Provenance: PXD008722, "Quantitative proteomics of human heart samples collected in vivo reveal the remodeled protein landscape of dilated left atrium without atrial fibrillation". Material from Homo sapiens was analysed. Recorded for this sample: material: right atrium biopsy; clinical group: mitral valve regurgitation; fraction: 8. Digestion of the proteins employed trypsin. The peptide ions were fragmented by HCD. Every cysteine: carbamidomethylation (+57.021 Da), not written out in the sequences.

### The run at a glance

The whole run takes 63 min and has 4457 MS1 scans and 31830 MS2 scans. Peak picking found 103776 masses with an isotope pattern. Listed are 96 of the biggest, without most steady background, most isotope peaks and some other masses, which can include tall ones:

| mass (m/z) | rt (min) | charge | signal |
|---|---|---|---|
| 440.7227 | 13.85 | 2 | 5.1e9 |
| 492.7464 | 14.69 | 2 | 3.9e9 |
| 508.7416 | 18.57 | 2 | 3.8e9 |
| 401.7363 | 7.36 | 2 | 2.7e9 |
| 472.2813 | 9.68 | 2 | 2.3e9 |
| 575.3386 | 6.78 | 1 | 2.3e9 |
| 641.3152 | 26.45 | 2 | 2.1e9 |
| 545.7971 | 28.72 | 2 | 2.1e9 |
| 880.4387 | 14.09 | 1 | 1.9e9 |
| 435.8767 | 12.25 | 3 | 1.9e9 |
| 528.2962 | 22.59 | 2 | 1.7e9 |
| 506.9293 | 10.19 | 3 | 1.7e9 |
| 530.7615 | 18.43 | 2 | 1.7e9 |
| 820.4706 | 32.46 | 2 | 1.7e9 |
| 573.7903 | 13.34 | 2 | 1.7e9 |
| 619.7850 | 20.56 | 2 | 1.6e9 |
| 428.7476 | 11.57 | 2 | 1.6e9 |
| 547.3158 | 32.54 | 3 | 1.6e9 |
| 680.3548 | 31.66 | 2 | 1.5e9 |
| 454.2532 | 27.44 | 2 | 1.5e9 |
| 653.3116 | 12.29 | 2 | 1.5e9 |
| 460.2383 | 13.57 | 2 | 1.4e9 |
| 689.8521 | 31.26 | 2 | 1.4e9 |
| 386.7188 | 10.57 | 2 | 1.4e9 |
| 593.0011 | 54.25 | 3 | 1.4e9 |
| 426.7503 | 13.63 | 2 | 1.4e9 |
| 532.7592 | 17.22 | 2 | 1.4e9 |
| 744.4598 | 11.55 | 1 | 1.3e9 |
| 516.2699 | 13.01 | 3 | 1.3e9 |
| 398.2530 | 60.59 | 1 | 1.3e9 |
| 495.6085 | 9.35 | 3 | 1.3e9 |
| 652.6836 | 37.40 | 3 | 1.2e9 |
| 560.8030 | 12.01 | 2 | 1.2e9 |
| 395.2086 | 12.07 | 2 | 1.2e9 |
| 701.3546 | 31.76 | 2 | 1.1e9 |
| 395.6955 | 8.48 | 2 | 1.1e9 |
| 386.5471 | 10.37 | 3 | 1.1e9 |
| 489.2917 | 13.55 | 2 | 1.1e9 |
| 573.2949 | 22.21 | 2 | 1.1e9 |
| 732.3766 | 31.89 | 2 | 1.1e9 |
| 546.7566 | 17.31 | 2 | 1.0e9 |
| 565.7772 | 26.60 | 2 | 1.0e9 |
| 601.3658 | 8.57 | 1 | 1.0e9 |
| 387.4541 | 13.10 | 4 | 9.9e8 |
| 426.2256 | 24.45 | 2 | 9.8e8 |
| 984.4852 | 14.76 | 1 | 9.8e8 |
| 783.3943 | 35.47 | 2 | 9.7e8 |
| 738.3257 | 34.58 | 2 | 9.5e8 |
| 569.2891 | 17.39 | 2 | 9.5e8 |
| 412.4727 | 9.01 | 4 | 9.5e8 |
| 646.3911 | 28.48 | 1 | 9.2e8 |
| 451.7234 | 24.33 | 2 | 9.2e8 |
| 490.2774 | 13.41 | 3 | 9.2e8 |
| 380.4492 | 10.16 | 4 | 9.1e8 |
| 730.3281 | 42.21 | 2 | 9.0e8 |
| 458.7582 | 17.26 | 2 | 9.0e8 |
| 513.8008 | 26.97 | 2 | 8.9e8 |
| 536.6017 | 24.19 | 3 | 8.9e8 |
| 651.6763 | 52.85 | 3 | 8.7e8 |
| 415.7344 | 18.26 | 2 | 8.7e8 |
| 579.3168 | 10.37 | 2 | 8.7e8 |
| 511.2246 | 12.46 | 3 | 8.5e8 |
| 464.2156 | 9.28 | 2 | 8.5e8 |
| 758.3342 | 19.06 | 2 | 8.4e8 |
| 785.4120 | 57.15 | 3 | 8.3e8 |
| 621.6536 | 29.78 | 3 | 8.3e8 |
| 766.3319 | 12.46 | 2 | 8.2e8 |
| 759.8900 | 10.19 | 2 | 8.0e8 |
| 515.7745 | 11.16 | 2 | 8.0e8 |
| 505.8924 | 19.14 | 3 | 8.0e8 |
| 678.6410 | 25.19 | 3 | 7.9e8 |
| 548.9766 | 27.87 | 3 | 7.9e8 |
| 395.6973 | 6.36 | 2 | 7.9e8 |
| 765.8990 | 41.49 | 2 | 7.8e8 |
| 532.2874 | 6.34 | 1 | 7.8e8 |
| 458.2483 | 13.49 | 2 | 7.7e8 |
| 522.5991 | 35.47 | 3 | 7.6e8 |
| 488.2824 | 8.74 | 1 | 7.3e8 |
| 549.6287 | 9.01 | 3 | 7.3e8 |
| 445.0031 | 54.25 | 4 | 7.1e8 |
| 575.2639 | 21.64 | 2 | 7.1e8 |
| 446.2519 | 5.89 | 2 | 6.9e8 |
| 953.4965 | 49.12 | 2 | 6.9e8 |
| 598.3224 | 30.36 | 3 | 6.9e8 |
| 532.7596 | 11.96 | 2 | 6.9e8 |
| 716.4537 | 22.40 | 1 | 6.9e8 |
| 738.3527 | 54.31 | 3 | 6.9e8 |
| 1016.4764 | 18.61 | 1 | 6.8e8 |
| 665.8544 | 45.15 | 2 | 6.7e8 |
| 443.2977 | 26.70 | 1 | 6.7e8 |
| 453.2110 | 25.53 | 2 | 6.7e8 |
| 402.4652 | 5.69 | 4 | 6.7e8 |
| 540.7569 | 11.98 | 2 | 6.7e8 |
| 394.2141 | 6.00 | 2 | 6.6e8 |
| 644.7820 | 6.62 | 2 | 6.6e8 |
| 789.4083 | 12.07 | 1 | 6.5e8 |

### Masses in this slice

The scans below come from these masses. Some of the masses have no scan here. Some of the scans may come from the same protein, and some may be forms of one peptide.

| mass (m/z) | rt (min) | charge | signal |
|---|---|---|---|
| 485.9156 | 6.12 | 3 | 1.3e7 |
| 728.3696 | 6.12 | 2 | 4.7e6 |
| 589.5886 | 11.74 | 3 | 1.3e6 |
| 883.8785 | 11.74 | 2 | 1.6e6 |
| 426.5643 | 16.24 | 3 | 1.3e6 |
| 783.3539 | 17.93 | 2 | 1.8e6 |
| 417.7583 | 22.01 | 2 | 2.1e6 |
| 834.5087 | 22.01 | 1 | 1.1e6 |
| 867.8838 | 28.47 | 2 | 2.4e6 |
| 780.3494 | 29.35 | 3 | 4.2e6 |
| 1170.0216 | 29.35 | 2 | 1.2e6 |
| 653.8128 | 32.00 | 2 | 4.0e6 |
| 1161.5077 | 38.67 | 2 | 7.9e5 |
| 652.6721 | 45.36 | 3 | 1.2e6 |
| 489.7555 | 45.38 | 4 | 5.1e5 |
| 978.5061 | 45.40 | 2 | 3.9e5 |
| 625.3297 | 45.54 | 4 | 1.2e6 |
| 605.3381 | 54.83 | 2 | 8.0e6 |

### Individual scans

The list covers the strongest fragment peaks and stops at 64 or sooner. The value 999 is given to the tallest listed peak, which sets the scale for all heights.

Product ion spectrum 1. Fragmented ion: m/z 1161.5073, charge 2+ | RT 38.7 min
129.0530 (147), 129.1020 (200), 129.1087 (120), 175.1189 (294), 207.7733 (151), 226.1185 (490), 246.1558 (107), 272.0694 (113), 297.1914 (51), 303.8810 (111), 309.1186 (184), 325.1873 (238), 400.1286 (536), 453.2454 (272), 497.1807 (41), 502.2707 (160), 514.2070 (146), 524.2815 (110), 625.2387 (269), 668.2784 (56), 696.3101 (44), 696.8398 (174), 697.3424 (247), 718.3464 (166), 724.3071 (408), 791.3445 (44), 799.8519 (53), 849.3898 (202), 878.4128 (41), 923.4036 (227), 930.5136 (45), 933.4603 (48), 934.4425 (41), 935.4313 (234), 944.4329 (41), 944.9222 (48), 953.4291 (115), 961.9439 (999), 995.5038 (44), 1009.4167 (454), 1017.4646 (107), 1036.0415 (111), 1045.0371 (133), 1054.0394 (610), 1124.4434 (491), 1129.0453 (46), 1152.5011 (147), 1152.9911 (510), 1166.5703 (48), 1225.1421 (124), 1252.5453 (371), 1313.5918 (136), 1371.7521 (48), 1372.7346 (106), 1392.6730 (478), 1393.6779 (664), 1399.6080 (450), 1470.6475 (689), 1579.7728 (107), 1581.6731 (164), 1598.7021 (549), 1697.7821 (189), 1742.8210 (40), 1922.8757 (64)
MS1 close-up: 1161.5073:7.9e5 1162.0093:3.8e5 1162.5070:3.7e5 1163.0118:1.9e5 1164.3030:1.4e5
Proposed peptide: [Gln->pyro-Glu]-QCQPQVQAFKDCMSEQQAR
Chance of being right: 99%
Protein: Cytochrome c oxidase assembly factor 4 homolog, mitochondrial (COA4, Q9NYJ1)
Peaks accounted for:
- y1, 175.1189
- int(QP), 226.1185
- y2, 246.1558
- b2, 272.0694
- int(PQV), 325.1873
- b3, 400.1286
- int(QPQV), 453.2454
- b4, 497.1807
- y4, 502.2707
- int(CQPQ), 514.2070
- int(PQVQA), 524.2815
- b5, 625.2387
- a6, 696.3101
- y6, 718.3464
- b6, 724.3071
- y13-NH3 2+, 791.3445
- y13 2+, 799.8519
- y7, 849.3898
- b8, 923.4036
- y16-NH3 2+, 953.4291
- y16 2+, 961.9439
- y8, 1009.4167
- y17-NH3 2+, 1017.4646
- y9, 1124.4434
- prec-H2O 2+, 1152.5011
- prec-NH3 2+, 1152.9911
- y10, 1252.5453
- b11, 1313.5918
- y11, 1399.6080
- y12, 1470.6475
- y13-NH3, 1581.6731
- y13, 1598.7021
- y14, 1697.7821
- y16, 1922.8757

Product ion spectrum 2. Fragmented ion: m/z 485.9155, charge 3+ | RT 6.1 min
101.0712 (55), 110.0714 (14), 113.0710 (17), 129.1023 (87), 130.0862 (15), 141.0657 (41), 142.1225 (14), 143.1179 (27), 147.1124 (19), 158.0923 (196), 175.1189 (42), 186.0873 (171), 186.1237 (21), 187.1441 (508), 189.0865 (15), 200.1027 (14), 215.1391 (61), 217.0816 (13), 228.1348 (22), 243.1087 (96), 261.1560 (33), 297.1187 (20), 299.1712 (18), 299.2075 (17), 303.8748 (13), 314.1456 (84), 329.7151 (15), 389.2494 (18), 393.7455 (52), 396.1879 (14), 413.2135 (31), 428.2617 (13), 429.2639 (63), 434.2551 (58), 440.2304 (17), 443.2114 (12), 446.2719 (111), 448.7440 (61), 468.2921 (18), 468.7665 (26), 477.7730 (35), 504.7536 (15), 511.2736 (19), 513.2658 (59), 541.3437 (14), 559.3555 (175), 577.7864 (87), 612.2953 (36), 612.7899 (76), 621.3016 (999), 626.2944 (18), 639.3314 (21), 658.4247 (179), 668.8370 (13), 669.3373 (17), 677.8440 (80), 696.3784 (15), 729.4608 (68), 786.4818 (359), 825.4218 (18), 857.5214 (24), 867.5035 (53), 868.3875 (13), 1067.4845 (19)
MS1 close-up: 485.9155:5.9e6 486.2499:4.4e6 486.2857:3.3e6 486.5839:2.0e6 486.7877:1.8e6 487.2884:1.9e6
Proposed peptide: TLSEETRQHQAR
Chance of being right: 99%
Protein: ATPase family AAA domain-containing protein 3A (ATAD3A, Q9NVI7) (or a close relative)
Peaks accounted for:
- immonium Q, 101.0712
- immonium H, 110.0714
- y1-NH3, 158.0923
- y1, 175.1189
- a2, 187.1441
- int(SE-CO), 189.0865
- int(QA), 200.1027
- b2, 215.1391
- int(SE), 217.0816
- y7-NH3 2+, 440.2304
- y7 2+, 448.7440
- y8-NH3 2+, 504.7536
- y4, 511.2736
- y8 2+, 513.2658
- y9 2+, 577.7864
- y10-H2O 2+, 612.2953
- y10-NH3 2+, 612.7899
- y10 2+, 621.3016
- y5, 639.3314
- y11-H2O 2+, 668.8370
- y11-NH3 2+, 669.3373
- y11 2+, 677.8440
Likely co-fragmented peptide: NAGAVIGKGGK (2+, m/z 486.29): y1 147.1124, b2 186.0873, b3 243.1087, y3 261.1560, b4 314.1456, y4 389.2494, b5 413.2135, y5 446.2719, y6 559.3555, y7 658.4247, y8 729.4608, y9 786.4818, y10 857.5214

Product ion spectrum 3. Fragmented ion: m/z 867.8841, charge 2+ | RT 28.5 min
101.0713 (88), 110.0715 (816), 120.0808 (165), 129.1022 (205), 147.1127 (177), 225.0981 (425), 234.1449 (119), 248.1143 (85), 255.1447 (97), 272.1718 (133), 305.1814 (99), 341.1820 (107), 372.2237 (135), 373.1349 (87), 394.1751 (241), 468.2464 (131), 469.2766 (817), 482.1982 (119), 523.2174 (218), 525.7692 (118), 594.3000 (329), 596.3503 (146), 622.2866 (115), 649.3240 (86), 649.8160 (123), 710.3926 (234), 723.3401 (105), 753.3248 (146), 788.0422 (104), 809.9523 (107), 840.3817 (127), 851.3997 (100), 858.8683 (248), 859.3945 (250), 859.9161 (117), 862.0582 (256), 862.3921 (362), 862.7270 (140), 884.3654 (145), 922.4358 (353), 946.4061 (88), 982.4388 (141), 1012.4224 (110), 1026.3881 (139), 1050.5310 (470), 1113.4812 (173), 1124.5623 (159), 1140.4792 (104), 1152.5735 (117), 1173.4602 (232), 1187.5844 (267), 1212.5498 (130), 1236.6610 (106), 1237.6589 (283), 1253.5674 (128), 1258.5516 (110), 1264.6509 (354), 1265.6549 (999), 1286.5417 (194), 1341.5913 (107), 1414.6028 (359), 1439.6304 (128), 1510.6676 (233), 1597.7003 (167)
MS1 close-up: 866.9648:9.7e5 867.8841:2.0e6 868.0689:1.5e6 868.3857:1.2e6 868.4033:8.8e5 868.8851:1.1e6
Proposed peptide: HSAGELQQMMVECSK
Chance of being right: 99%
Protein: Carnitine O-palmitoyltransferase 2, mitochondrial (CPT2, P23786)
Peaks accounted for:
- immonium Q, 101.0713
- immonium H, 110.0715
- y1-H2O, 129.1022
- y1, 147.1127
- b2, 225.0981
- y2, 234.1449
- y3, 394.1751
- b5, 482.1982
- y4, 523.2174
- y5, 622.2866
- b7, 723.3401
- y6, 753.3248
- b8, 851.3997
- y7, 884.3654
- b9, 982.4388
- y8, 1012.4224
- b10, 1113.4812
- y9, 1140.4792
- b11, 1212.5498
- y10, 1253.5674
- b12, 1341.5913
- y12, 1439.6304
- y13, 1510.6676
- y14, 1597.7003

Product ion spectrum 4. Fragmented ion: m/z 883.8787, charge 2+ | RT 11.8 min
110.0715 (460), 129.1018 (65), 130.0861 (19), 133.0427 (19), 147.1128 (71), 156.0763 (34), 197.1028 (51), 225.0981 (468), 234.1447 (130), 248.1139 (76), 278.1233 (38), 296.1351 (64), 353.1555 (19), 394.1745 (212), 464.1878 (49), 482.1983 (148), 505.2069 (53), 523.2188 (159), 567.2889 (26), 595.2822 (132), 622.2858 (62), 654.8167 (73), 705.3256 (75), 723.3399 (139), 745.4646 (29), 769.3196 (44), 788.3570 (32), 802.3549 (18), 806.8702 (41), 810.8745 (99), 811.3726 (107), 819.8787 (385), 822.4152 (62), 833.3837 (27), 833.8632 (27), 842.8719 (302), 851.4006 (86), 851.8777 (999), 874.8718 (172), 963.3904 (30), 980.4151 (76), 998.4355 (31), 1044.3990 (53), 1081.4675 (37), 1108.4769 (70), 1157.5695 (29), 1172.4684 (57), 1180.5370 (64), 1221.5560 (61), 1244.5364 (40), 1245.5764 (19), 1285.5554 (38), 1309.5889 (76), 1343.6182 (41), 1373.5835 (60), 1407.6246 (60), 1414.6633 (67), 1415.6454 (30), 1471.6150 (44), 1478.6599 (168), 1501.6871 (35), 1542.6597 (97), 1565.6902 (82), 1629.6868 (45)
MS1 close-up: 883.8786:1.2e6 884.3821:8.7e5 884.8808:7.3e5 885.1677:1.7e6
Against scan 3, the neutral mass is about 31.99 Da heavier. Recurring here: scan 3's b5, b7, b8, y1, y2, y3, y4 and y5. Moved by the same mass: that scan's b11 to 1244.5364, b12 to 1373.5835, y9 to 1172.4684, y10 to 1285.5554, y12 to 1471.6150.
Proposed peptide: HSAGELQQM[Oxidation]M[Oxidation]VECSK
Chance of being right: 99%
Protein: Carnitine O-palmitoyltransferase 2, mitochondrial (CPT2, P23786)
Peaks accounted for:
- immonium H, 110.0715
- y1-H2O, 129.1018
- y1-NH3, 130.0861
- immonium C(cam), 133.0427
- y1, 147.1128
- a2, 197.1028
- b2, 225.0981
- y2, 234.1447
- b3-H2O, 278.1233
- b3, 296.1351
- b4, 353.1555
- y3, 394.1745
- b5-H2O, 464.1878
- b5, 482.1983
- y4-H2O, 505.2069
- y4, 523.2188
- a6, 567.2889
- b6, 595.2822
- y5, 622.2858
- b7-H2O, 705.3256
- b7, 723.3399
- y6, 769.3196
- b8-H2O, 833.3837
- b8, 851.4006
- prec-CH4SO 2+, 851.8777
- prec-H2O 2+, 874.8718
- b9-H2O, 980.4151
- b9, 998.4355
- b10-CH4SO, 1081.4675
- y9-CH4SO, 1108.4769
- y9, 1172.4684
- b11-CH4SO, 1180.5370
- y10-CH4SO, 1221.5560
- b11, 1244.5364
- y10, 1285.5554
- b12-CH4SO, 1309.5889
- b12, 1373.5835
- y12-CH4SO, 1407.6246
- y12, 1471.6150
- y13-CH4SO, 1478.6599
- y13, 1542.6597
- y14-CH4SO, 1565.6902
- y14, 1629.6868

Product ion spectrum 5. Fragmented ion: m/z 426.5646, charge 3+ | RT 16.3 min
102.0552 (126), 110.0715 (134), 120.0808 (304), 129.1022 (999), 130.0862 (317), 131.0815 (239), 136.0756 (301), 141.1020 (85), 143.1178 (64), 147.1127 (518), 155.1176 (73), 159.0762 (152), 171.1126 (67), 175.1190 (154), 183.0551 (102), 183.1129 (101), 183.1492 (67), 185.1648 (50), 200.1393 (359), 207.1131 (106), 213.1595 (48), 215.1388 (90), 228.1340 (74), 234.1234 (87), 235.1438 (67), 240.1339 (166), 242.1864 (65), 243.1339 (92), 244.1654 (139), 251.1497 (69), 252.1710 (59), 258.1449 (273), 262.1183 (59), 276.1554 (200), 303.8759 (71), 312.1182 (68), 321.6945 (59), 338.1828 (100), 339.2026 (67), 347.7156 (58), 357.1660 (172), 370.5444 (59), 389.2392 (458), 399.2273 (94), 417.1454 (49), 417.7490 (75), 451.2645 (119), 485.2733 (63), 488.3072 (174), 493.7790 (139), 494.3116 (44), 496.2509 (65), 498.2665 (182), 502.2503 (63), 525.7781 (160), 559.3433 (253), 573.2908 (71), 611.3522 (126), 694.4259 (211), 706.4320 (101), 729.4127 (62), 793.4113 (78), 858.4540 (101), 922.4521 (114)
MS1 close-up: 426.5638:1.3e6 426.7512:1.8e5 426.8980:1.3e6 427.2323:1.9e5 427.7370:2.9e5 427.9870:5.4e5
Proposed peptide: NLKESM[Oxidation]AVLEK
Chance of being right: 99%
Protein: Calcium-binding protein 39 (CAB39, Q9Y376)
Peaks accounted for:
- immonium E, 102.0552
- y1-H2O, 129.1022
- y1-NH3, 130.0862
- y1, 147.1127
- a2, 200.1393
- b2, 228.1340
- y2-H2O, 258.1449
- y2, 276.1554
- b3-NH3, 339.2026
- y3, 389.2392
- b4, 485.2733
- y4, 488.3072
- y9-CH4SO 2+, 493.7790
- y9 2+, 525.7781
- y5, 559.3433
- y7-CH4SO, 729.4127
- y7, 793.4113
- y8-CH4SO, 858.4540
- y8, 922.4521

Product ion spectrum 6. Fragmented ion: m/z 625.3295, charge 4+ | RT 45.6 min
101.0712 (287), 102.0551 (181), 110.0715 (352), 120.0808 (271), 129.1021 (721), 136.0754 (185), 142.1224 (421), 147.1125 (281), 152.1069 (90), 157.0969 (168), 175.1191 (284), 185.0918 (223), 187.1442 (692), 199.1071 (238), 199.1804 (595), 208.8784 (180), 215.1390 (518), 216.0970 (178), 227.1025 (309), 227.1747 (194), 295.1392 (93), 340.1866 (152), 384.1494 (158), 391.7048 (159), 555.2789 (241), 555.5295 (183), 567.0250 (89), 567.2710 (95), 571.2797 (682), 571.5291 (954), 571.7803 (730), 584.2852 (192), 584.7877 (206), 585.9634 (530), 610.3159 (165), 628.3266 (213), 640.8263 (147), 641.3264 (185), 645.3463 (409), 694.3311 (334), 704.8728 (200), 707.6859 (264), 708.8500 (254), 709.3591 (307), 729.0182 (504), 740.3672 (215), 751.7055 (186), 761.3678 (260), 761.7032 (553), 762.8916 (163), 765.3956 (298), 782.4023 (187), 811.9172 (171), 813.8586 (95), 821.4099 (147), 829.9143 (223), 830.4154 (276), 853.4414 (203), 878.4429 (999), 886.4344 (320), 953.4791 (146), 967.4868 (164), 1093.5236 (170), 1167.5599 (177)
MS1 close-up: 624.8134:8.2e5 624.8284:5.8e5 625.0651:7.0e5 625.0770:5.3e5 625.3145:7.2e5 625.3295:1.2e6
Proposed peptide: LIQGSELPELTDSVKGKDEYFK with an M+2 precursor
Chance of being right: 90%
Protein: Dystonin (DST, Q03001)
Peaks accounted for:
- immonium Q, 101.0712
- immonium E, 102.0551
- immonium F, 120.0808
- y1-H2O, 129.1021
- immonium Y, 136.0754
- y1, 147.1125
- a2, 199.1804
- b2, 227.1747
- int(ELP), 340.1866
- y15 3+, 585.9634
- b6-H2O, 610.3159
- b6, 628.3266
- y12 2+, 708.8500
- y13 2+, 765.3956
- y14-NH3 2+, 821.4099
- y14 2+, 829.9143
- y14 2+ isotope, 830.4154
- y15 2+, 878.4429
- y7, 886.4344

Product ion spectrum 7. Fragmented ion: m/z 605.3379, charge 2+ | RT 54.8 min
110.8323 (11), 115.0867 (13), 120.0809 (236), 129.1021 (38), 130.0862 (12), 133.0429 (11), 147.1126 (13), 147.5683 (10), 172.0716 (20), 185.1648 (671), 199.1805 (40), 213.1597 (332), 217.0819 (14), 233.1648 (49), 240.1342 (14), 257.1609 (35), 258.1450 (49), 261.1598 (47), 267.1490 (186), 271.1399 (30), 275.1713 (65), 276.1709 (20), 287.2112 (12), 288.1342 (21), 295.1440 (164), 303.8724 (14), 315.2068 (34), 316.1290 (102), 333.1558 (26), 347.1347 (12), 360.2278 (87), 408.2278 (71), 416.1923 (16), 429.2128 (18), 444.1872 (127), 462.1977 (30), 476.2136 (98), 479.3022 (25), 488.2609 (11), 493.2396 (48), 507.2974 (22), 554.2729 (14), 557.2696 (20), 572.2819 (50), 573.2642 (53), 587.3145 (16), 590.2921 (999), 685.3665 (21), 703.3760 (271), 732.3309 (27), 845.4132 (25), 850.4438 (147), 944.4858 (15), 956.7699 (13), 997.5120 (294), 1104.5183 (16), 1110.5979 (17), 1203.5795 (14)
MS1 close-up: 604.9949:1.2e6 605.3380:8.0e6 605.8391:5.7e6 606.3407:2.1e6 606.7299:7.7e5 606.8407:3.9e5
Proposed peptide: VIFFLPW[Dioxidation]QK
Chance of being right: 90%
Protein: Glycerol-3-phosphate dehydrogenase, mitochondrial (GPD2, P43304)
Peaks accounted for:
- immonium F, 120.0809
- y1-H2O, 129.1021
- y1-NH3, 130.0862
- y1, 147.1126
- a2, 185.1648
- b2, 213.1597
- int(IF-CO), 233.1648
- y2-H2O, 257.1609
- y2-NH3, 258.1450
- int(IF), 261.1598
- int(FF-CO), 267.1490
- y2, 275.1713
- int(PW[Dioxidation]-CO), 288.1342
- int(FF), 295.1440
- int(PW[Dioxidation]), 316.1290
- int(W[Dioxidation]Q), 347.1347
- b3, 360.2278
- int(IFF), 408.2278
- int(LPW[Dioxidation]), 429.2128
- int(PW[Dioxidation]Q), 444.1872
- y3-NH3, 476.2136
- a4, 479.3022
- y3, 493.2396
- b4, 507.2974
- int(LPW[Dioxidation]Q), 557.2696
- y4-H2O, 572.2819
- y4-NH3, 573.2642
- y4, 590.2921
- y5, 703.3760
- y6, 850.4438
- y7, 997.5120
- y8, 1110.5979

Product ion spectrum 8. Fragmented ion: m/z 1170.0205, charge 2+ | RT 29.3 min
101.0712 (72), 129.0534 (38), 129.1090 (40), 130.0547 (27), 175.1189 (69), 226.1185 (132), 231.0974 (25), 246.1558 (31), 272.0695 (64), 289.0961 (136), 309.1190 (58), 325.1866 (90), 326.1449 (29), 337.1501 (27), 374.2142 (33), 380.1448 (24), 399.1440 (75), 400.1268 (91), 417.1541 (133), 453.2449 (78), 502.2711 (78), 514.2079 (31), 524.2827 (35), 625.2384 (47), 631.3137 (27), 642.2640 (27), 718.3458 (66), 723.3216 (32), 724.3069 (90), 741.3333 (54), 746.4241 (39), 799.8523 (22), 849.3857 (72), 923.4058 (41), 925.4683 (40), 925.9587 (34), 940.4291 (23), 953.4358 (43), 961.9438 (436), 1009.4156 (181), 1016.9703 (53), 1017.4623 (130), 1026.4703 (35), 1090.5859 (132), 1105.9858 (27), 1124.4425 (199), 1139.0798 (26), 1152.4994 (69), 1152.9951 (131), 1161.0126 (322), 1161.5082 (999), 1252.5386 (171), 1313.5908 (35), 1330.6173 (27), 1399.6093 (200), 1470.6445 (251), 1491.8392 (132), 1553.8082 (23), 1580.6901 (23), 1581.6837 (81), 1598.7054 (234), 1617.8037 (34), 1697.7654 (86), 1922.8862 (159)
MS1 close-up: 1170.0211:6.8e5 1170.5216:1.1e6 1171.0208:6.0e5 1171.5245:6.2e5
Compared with scan 1, this peptide measures about 17.03 Da heavier. The peaks in common include that scan's y10, y11, y12, y13, y13 2+, y14, y16 and y16 2+. Shifted by that mass: scan 1's b2 to 289.0961, b3 to 417.1541, b4 to 514.2079, b5 to 642.2640, b6 to 741.3333.
Proposed peptide: QCQPQVQAFKDCMSEQQAR
Chance of being right: 99%
Protein: Cytochrome c oxidase assembly factor 4 homolog, mitochondrial (COA4, Q9NYJ1)
Peaks accounted for:
- a1, 101.0712
- y1, 175.1189
- int(QP), 226.1185
- y2, 246.1558
- b2-NH3, 272.0695
- b2, 289.0961
- int(PQV), 325.1866
- y3, 374.2142
- b3-H2O, 399.1440
- b3-NH3, 400.1268
- b3, 417.1541
- int(QPQV), 453.2449
- y4, 502.2711
- b4, 514.2079
- int(PQVQA), 524.2827
- b5-NH3, 625.2384
- y5, 631.3137
- b5, 642.2640
- y6, 718.3458
- b6-H2O, 723.3216
- b6-NH3, 724.3069
- b6, 741.3333
- y13 2+, 799.8523
- y7, 849.3857
- b8-NH3, 923.4058
- b8, 940.4291
- y16-NH3 2+, 953.4358
- y16 2+, 961.9438
- y8, 1009.4156
- y17-H2O 2+, 1016.9703
- y17-NH3 2+, 1017.4623
- y18 2+, 1105.9858
- y9, 1124.4425
- prec-H2O 2+, 1161.0126
- prec-NH3 2+, 1161.5082
- y10, 1252.5386
- b11-NH3, 1313.5908
- b11, 1330.6173
- y11, 1399.6093
- y12, 1470.6445
- y13-H2O, 1580.6901
- y13-NH3, 1581.6837
- y13, 1598.7054
- y14, 1697.7654
- y16, 1922.8862

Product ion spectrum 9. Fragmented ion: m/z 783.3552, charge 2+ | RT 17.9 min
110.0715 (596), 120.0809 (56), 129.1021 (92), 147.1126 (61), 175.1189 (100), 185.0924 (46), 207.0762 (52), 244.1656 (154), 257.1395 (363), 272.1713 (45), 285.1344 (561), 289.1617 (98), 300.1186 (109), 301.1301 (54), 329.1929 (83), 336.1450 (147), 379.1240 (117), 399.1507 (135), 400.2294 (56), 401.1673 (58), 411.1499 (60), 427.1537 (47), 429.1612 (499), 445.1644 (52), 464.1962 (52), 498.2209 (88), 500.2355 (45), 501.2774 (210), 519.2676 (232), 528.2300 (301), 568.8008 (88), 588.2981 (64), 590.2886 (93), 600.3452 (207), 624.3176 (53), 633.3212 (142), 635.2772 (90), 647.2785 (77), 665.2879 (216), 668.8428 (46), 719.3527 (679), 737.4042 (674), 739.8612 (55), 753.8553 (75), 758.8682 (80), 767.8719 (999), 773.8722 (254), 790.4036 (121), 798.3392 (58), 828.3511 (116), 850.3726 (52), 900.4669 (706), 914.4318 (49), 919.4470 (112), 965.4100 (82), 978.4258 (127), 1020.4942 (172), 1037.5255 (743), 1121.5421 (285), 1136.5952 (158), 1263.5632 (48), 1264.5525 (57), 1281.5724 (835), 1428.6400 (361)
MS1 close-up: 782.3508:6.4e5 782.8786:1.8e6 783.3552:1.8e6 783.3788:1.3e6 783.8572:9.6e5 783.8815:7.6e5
Proposed peptide: HFCTTESIATENR
Chance of being right: 99%
Protein: Microtubule-associated serine/threonine-protein kinase 4 (MAST4, O15021)
Peaks accounted for:
- immonium H, 110.0715
- immonium F, 120.0809
- y1, 175.1189
- a2, 257.1395
- b2, 285.1344
- y2, 289.1617
- b3-H2O, 427.1537
- b3, 445.1644
- y5, 590.2886
- y7, 790.4036
- y8, 919.4470
- y9, 1020.4942
- y10, 1121.5421
- y11-H2O, 1263.5632
- y11-NH3, 1264.5525
- y11, 1281.5724
- y12, 1428.6400

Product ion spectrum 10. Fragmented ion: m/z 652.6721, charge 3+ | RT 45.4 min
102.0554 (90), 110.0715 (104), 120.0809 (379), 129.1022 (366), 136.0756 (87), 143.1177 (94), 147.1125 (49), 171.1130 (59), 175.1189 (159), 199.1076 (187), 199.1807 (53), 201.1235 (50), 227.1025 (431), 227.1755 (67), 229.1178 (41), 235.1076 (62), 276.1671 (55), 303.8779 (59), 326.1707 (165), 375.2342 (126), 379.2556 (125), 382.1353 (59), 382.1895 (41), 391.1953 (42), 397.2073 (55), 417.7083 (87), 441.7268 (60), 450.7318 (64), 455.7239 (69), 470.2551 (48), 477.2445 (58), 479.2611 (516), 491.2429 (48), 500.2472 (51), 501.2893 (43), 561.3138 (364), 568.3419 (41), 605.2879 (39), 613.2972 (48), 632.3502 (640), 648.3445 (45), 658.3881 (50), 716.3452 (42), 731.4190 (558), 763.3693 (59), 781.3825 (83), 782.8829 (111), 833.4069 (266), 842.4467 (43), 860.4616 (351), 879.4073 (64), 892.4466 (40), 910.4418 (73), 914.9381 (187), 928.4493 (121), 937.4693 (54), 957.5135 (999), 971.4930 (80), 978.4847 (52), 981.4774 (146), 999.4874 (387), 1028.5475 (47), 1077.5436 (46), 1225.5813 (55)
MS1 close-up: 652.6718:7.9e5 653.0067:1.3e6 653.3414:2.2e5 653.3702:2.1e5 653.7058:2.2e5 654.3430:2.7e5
Proposed peptide: EKTHVADFAPEVAWVTR
Chance of being right: 99%
Protein: Bifunctional glutamate/proline--tRNA ligase (EPRS1, P07814)
Peaks accounted for:
- a1, 102.0554
- immonium H, 110.0715
- immonium F, 120.0809
- int(VA-CO), 143.1177
- int(VA), 171.1130
- y1, 175.1189
- int(PE-CO), 199.1076
- int(VT), 201.1235
- int(PE), 227.1025
- int(EV), 229.1178
- y2, 276.1671
- int(PEV), 326.1707
- y3, 375.2342
- b7-H2O 2+, 382.1895
- b7 2+, 391.1953
- int(APEV), 397.2073
- b8-H2O 2+, 455.7239
- y8-H2O 2+, 470.2551
- y8 2+, 479.2611
- b9-H2O 2+, 491.2429
- b9 2+, 500.2472
- y4, 561.3138
- b11 2+, 613.2972
- y5, 632.3502
- b6-H2O, 648.3445
- y6, 731.4190
- b7-H2O, 763.3693
- b7, 781.3825
- y7-H2O, 842.4467
- y7, 860.4616
- b8-H2O, 910.4418
- b8, 928.4493
- y8, 957.5135
- a9, 971.4930
- b9-H2O, 981.4774
- b9, 999.4874
- y9, 1028.5475
- b11, 1225.5813

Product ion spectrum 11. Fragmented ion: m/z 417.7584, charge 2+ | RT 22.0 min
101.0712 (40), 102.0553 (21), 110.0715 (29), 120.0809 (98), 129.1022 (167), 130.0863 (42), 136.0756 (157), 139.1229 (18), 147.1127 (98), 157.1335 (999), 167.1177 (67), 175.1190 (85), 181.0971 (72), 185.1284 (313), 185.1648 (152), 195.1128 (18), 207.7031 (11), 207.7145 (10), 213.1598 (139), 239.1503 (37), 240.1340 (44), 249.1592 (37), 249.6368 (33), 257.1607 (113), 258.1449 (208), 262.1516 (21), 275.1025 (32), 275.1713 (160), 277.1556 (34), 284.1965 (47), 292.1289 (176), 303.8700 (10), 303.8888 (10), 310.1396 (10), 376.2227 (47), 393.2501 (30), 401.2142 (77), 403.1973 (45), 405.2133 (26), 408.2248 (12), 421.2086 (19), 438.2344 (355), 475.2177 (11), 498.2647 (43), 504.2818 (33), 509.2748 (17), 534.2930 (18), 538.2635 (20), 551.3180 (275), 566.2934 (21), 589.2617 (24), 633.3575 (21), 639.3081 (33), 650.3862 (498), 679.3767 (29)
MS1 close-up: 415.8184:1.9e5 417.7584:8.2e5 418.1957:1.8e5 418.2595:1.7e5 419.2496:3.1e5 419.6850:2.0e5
Proposed peptide: AIVLYQK
Chance of being right: 99%
Protein: Islet cell autoantigen 1 (ICA1, Q05084)
Peaks accounted for:
- immonium Q, 101.0712
- y1-H2O, 129.1022
- y1-NH3, 130.0863
- immonium Y, 136.0756
- y1, 147.1127
- a2, 157.1335
- b2-H2O, 167.1177
- b2, 185.1284
- int(IV-CO), 185.1648
- int(IV), 213.1598
- int(LY-CO), 249.1592
- y2-H2O, 257.1607
- y2-NH3, 258.1449
- y2, 275.1713
- int(LY), 277.1556
- b3, 284.1965
- int(YQ), 292.1289
- int(VLY), 376.2227
- int(LYQ), 405.2133
- y3-NH3, 421.2086
- y3, 438.2344
- int(VLYQ), 504.2818
- y4-NH3, 534.2930
- y4, 551.3180
- y5-NH3, 633.3575
- y5, 650.3862

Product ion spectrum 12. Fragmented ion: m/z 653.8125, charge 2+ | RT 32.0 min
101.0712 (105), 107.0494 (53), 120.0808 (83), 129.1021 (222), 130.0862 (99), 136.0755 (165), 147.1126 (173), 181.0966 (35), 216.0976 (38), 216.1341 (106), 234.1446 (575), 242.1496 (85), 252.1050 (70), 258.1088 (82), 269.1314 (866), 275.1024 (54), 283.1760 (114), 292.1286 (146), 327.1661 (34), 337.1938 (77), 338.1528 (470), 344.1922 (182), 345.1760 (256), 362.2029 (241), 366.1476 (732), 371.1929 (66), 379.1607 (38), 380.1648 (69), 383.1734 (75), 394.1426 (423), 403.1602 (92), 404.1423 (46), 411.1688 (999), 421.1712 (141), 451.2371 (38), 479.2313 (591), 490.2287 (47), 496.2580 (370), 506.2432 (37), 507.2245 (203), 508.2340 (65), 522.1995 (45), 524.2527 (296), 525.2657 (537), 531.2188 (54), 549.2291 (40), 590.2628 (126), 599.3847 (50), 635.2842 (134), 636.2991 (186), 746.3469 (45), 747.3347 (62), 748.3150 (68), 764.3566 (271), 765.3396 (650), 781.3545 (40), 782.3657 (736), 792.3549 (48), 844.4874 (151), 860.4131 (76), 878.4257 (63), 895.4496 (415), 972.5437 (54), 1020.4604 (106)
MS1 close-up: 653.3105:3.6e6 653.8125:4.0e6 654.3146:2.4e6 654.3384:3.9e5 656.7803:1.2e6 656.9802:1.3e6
Proposed peptide: unknown

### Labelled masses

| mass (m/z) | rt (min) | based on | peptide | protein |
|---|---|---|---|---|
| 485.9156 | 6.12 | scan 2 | TLSEETRQHQAR | ATAD3A (or a close relative) |
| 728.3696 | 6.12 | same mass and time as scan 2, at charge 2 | TLSEETRQHQAR | ATAD3A (or a close relative) |
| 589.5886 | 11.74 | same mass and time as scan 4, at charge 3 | HSAGELQQM[Oxidation]M[Oxidation]VECSK | CPT2 |
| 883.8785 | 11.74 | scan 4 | HSAGELQQM[Oxidation]M[Oxidation]VECSK | CPT2 |
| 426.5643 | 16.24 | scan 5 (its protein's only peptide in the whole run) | NLKESM[Oxidation]AVLEK | CAB39 (rests on one peptide) |
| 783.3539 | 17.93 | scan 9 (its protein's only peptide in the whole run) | HFCTTESIATENR | MAST4 (rests on one peptide) |
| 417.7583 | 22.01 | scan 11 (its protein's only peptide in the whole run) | AIVLYQK | ICA1 (rests on one peptide) |
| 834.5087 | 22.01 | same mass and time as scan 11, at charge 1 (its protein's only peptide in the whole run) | AIVLYQK | ICA1 (rests on one peptide) |
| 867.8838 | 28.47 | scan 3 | HSAGELQQMMVECSK | CPT2 |
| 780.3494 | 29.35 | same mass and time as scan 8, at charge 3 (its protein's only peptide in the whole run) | QCQPQVQAFKDCMSEQQAR | COA4 (rests on one peptide) |
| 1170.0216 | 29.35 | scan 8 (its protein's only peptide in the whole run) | QCQPQVQAFKDCMSEQQAR | COA4 (rests on one peptide) |
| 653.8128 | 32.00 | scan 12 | unlabelled | - |
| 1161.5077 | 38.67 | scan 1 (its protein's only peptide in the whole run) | [Gln->pyro-Glu]-QCQPQVQAFKDCMSEQQAR | COA4 (rests on one peptide) |
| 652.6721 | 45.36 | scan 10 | EKTHVADFAPEVAWVTR | EPRS1 |
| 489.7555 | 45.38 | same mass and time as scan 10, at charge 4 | EKTHVADFAPEVAWVTR | EPRS1 |
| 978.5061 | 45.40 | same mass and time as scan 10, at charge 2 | EKTHVADFAPEVAWVTR | EPRS1 |
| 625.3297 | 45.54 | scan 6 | LIQGSELPELTDSVKGKDEYFK with an M+2 precursor | DST |
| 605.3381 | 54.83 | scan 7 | VIFFLPW[Dioxidation]QK | GPD2 |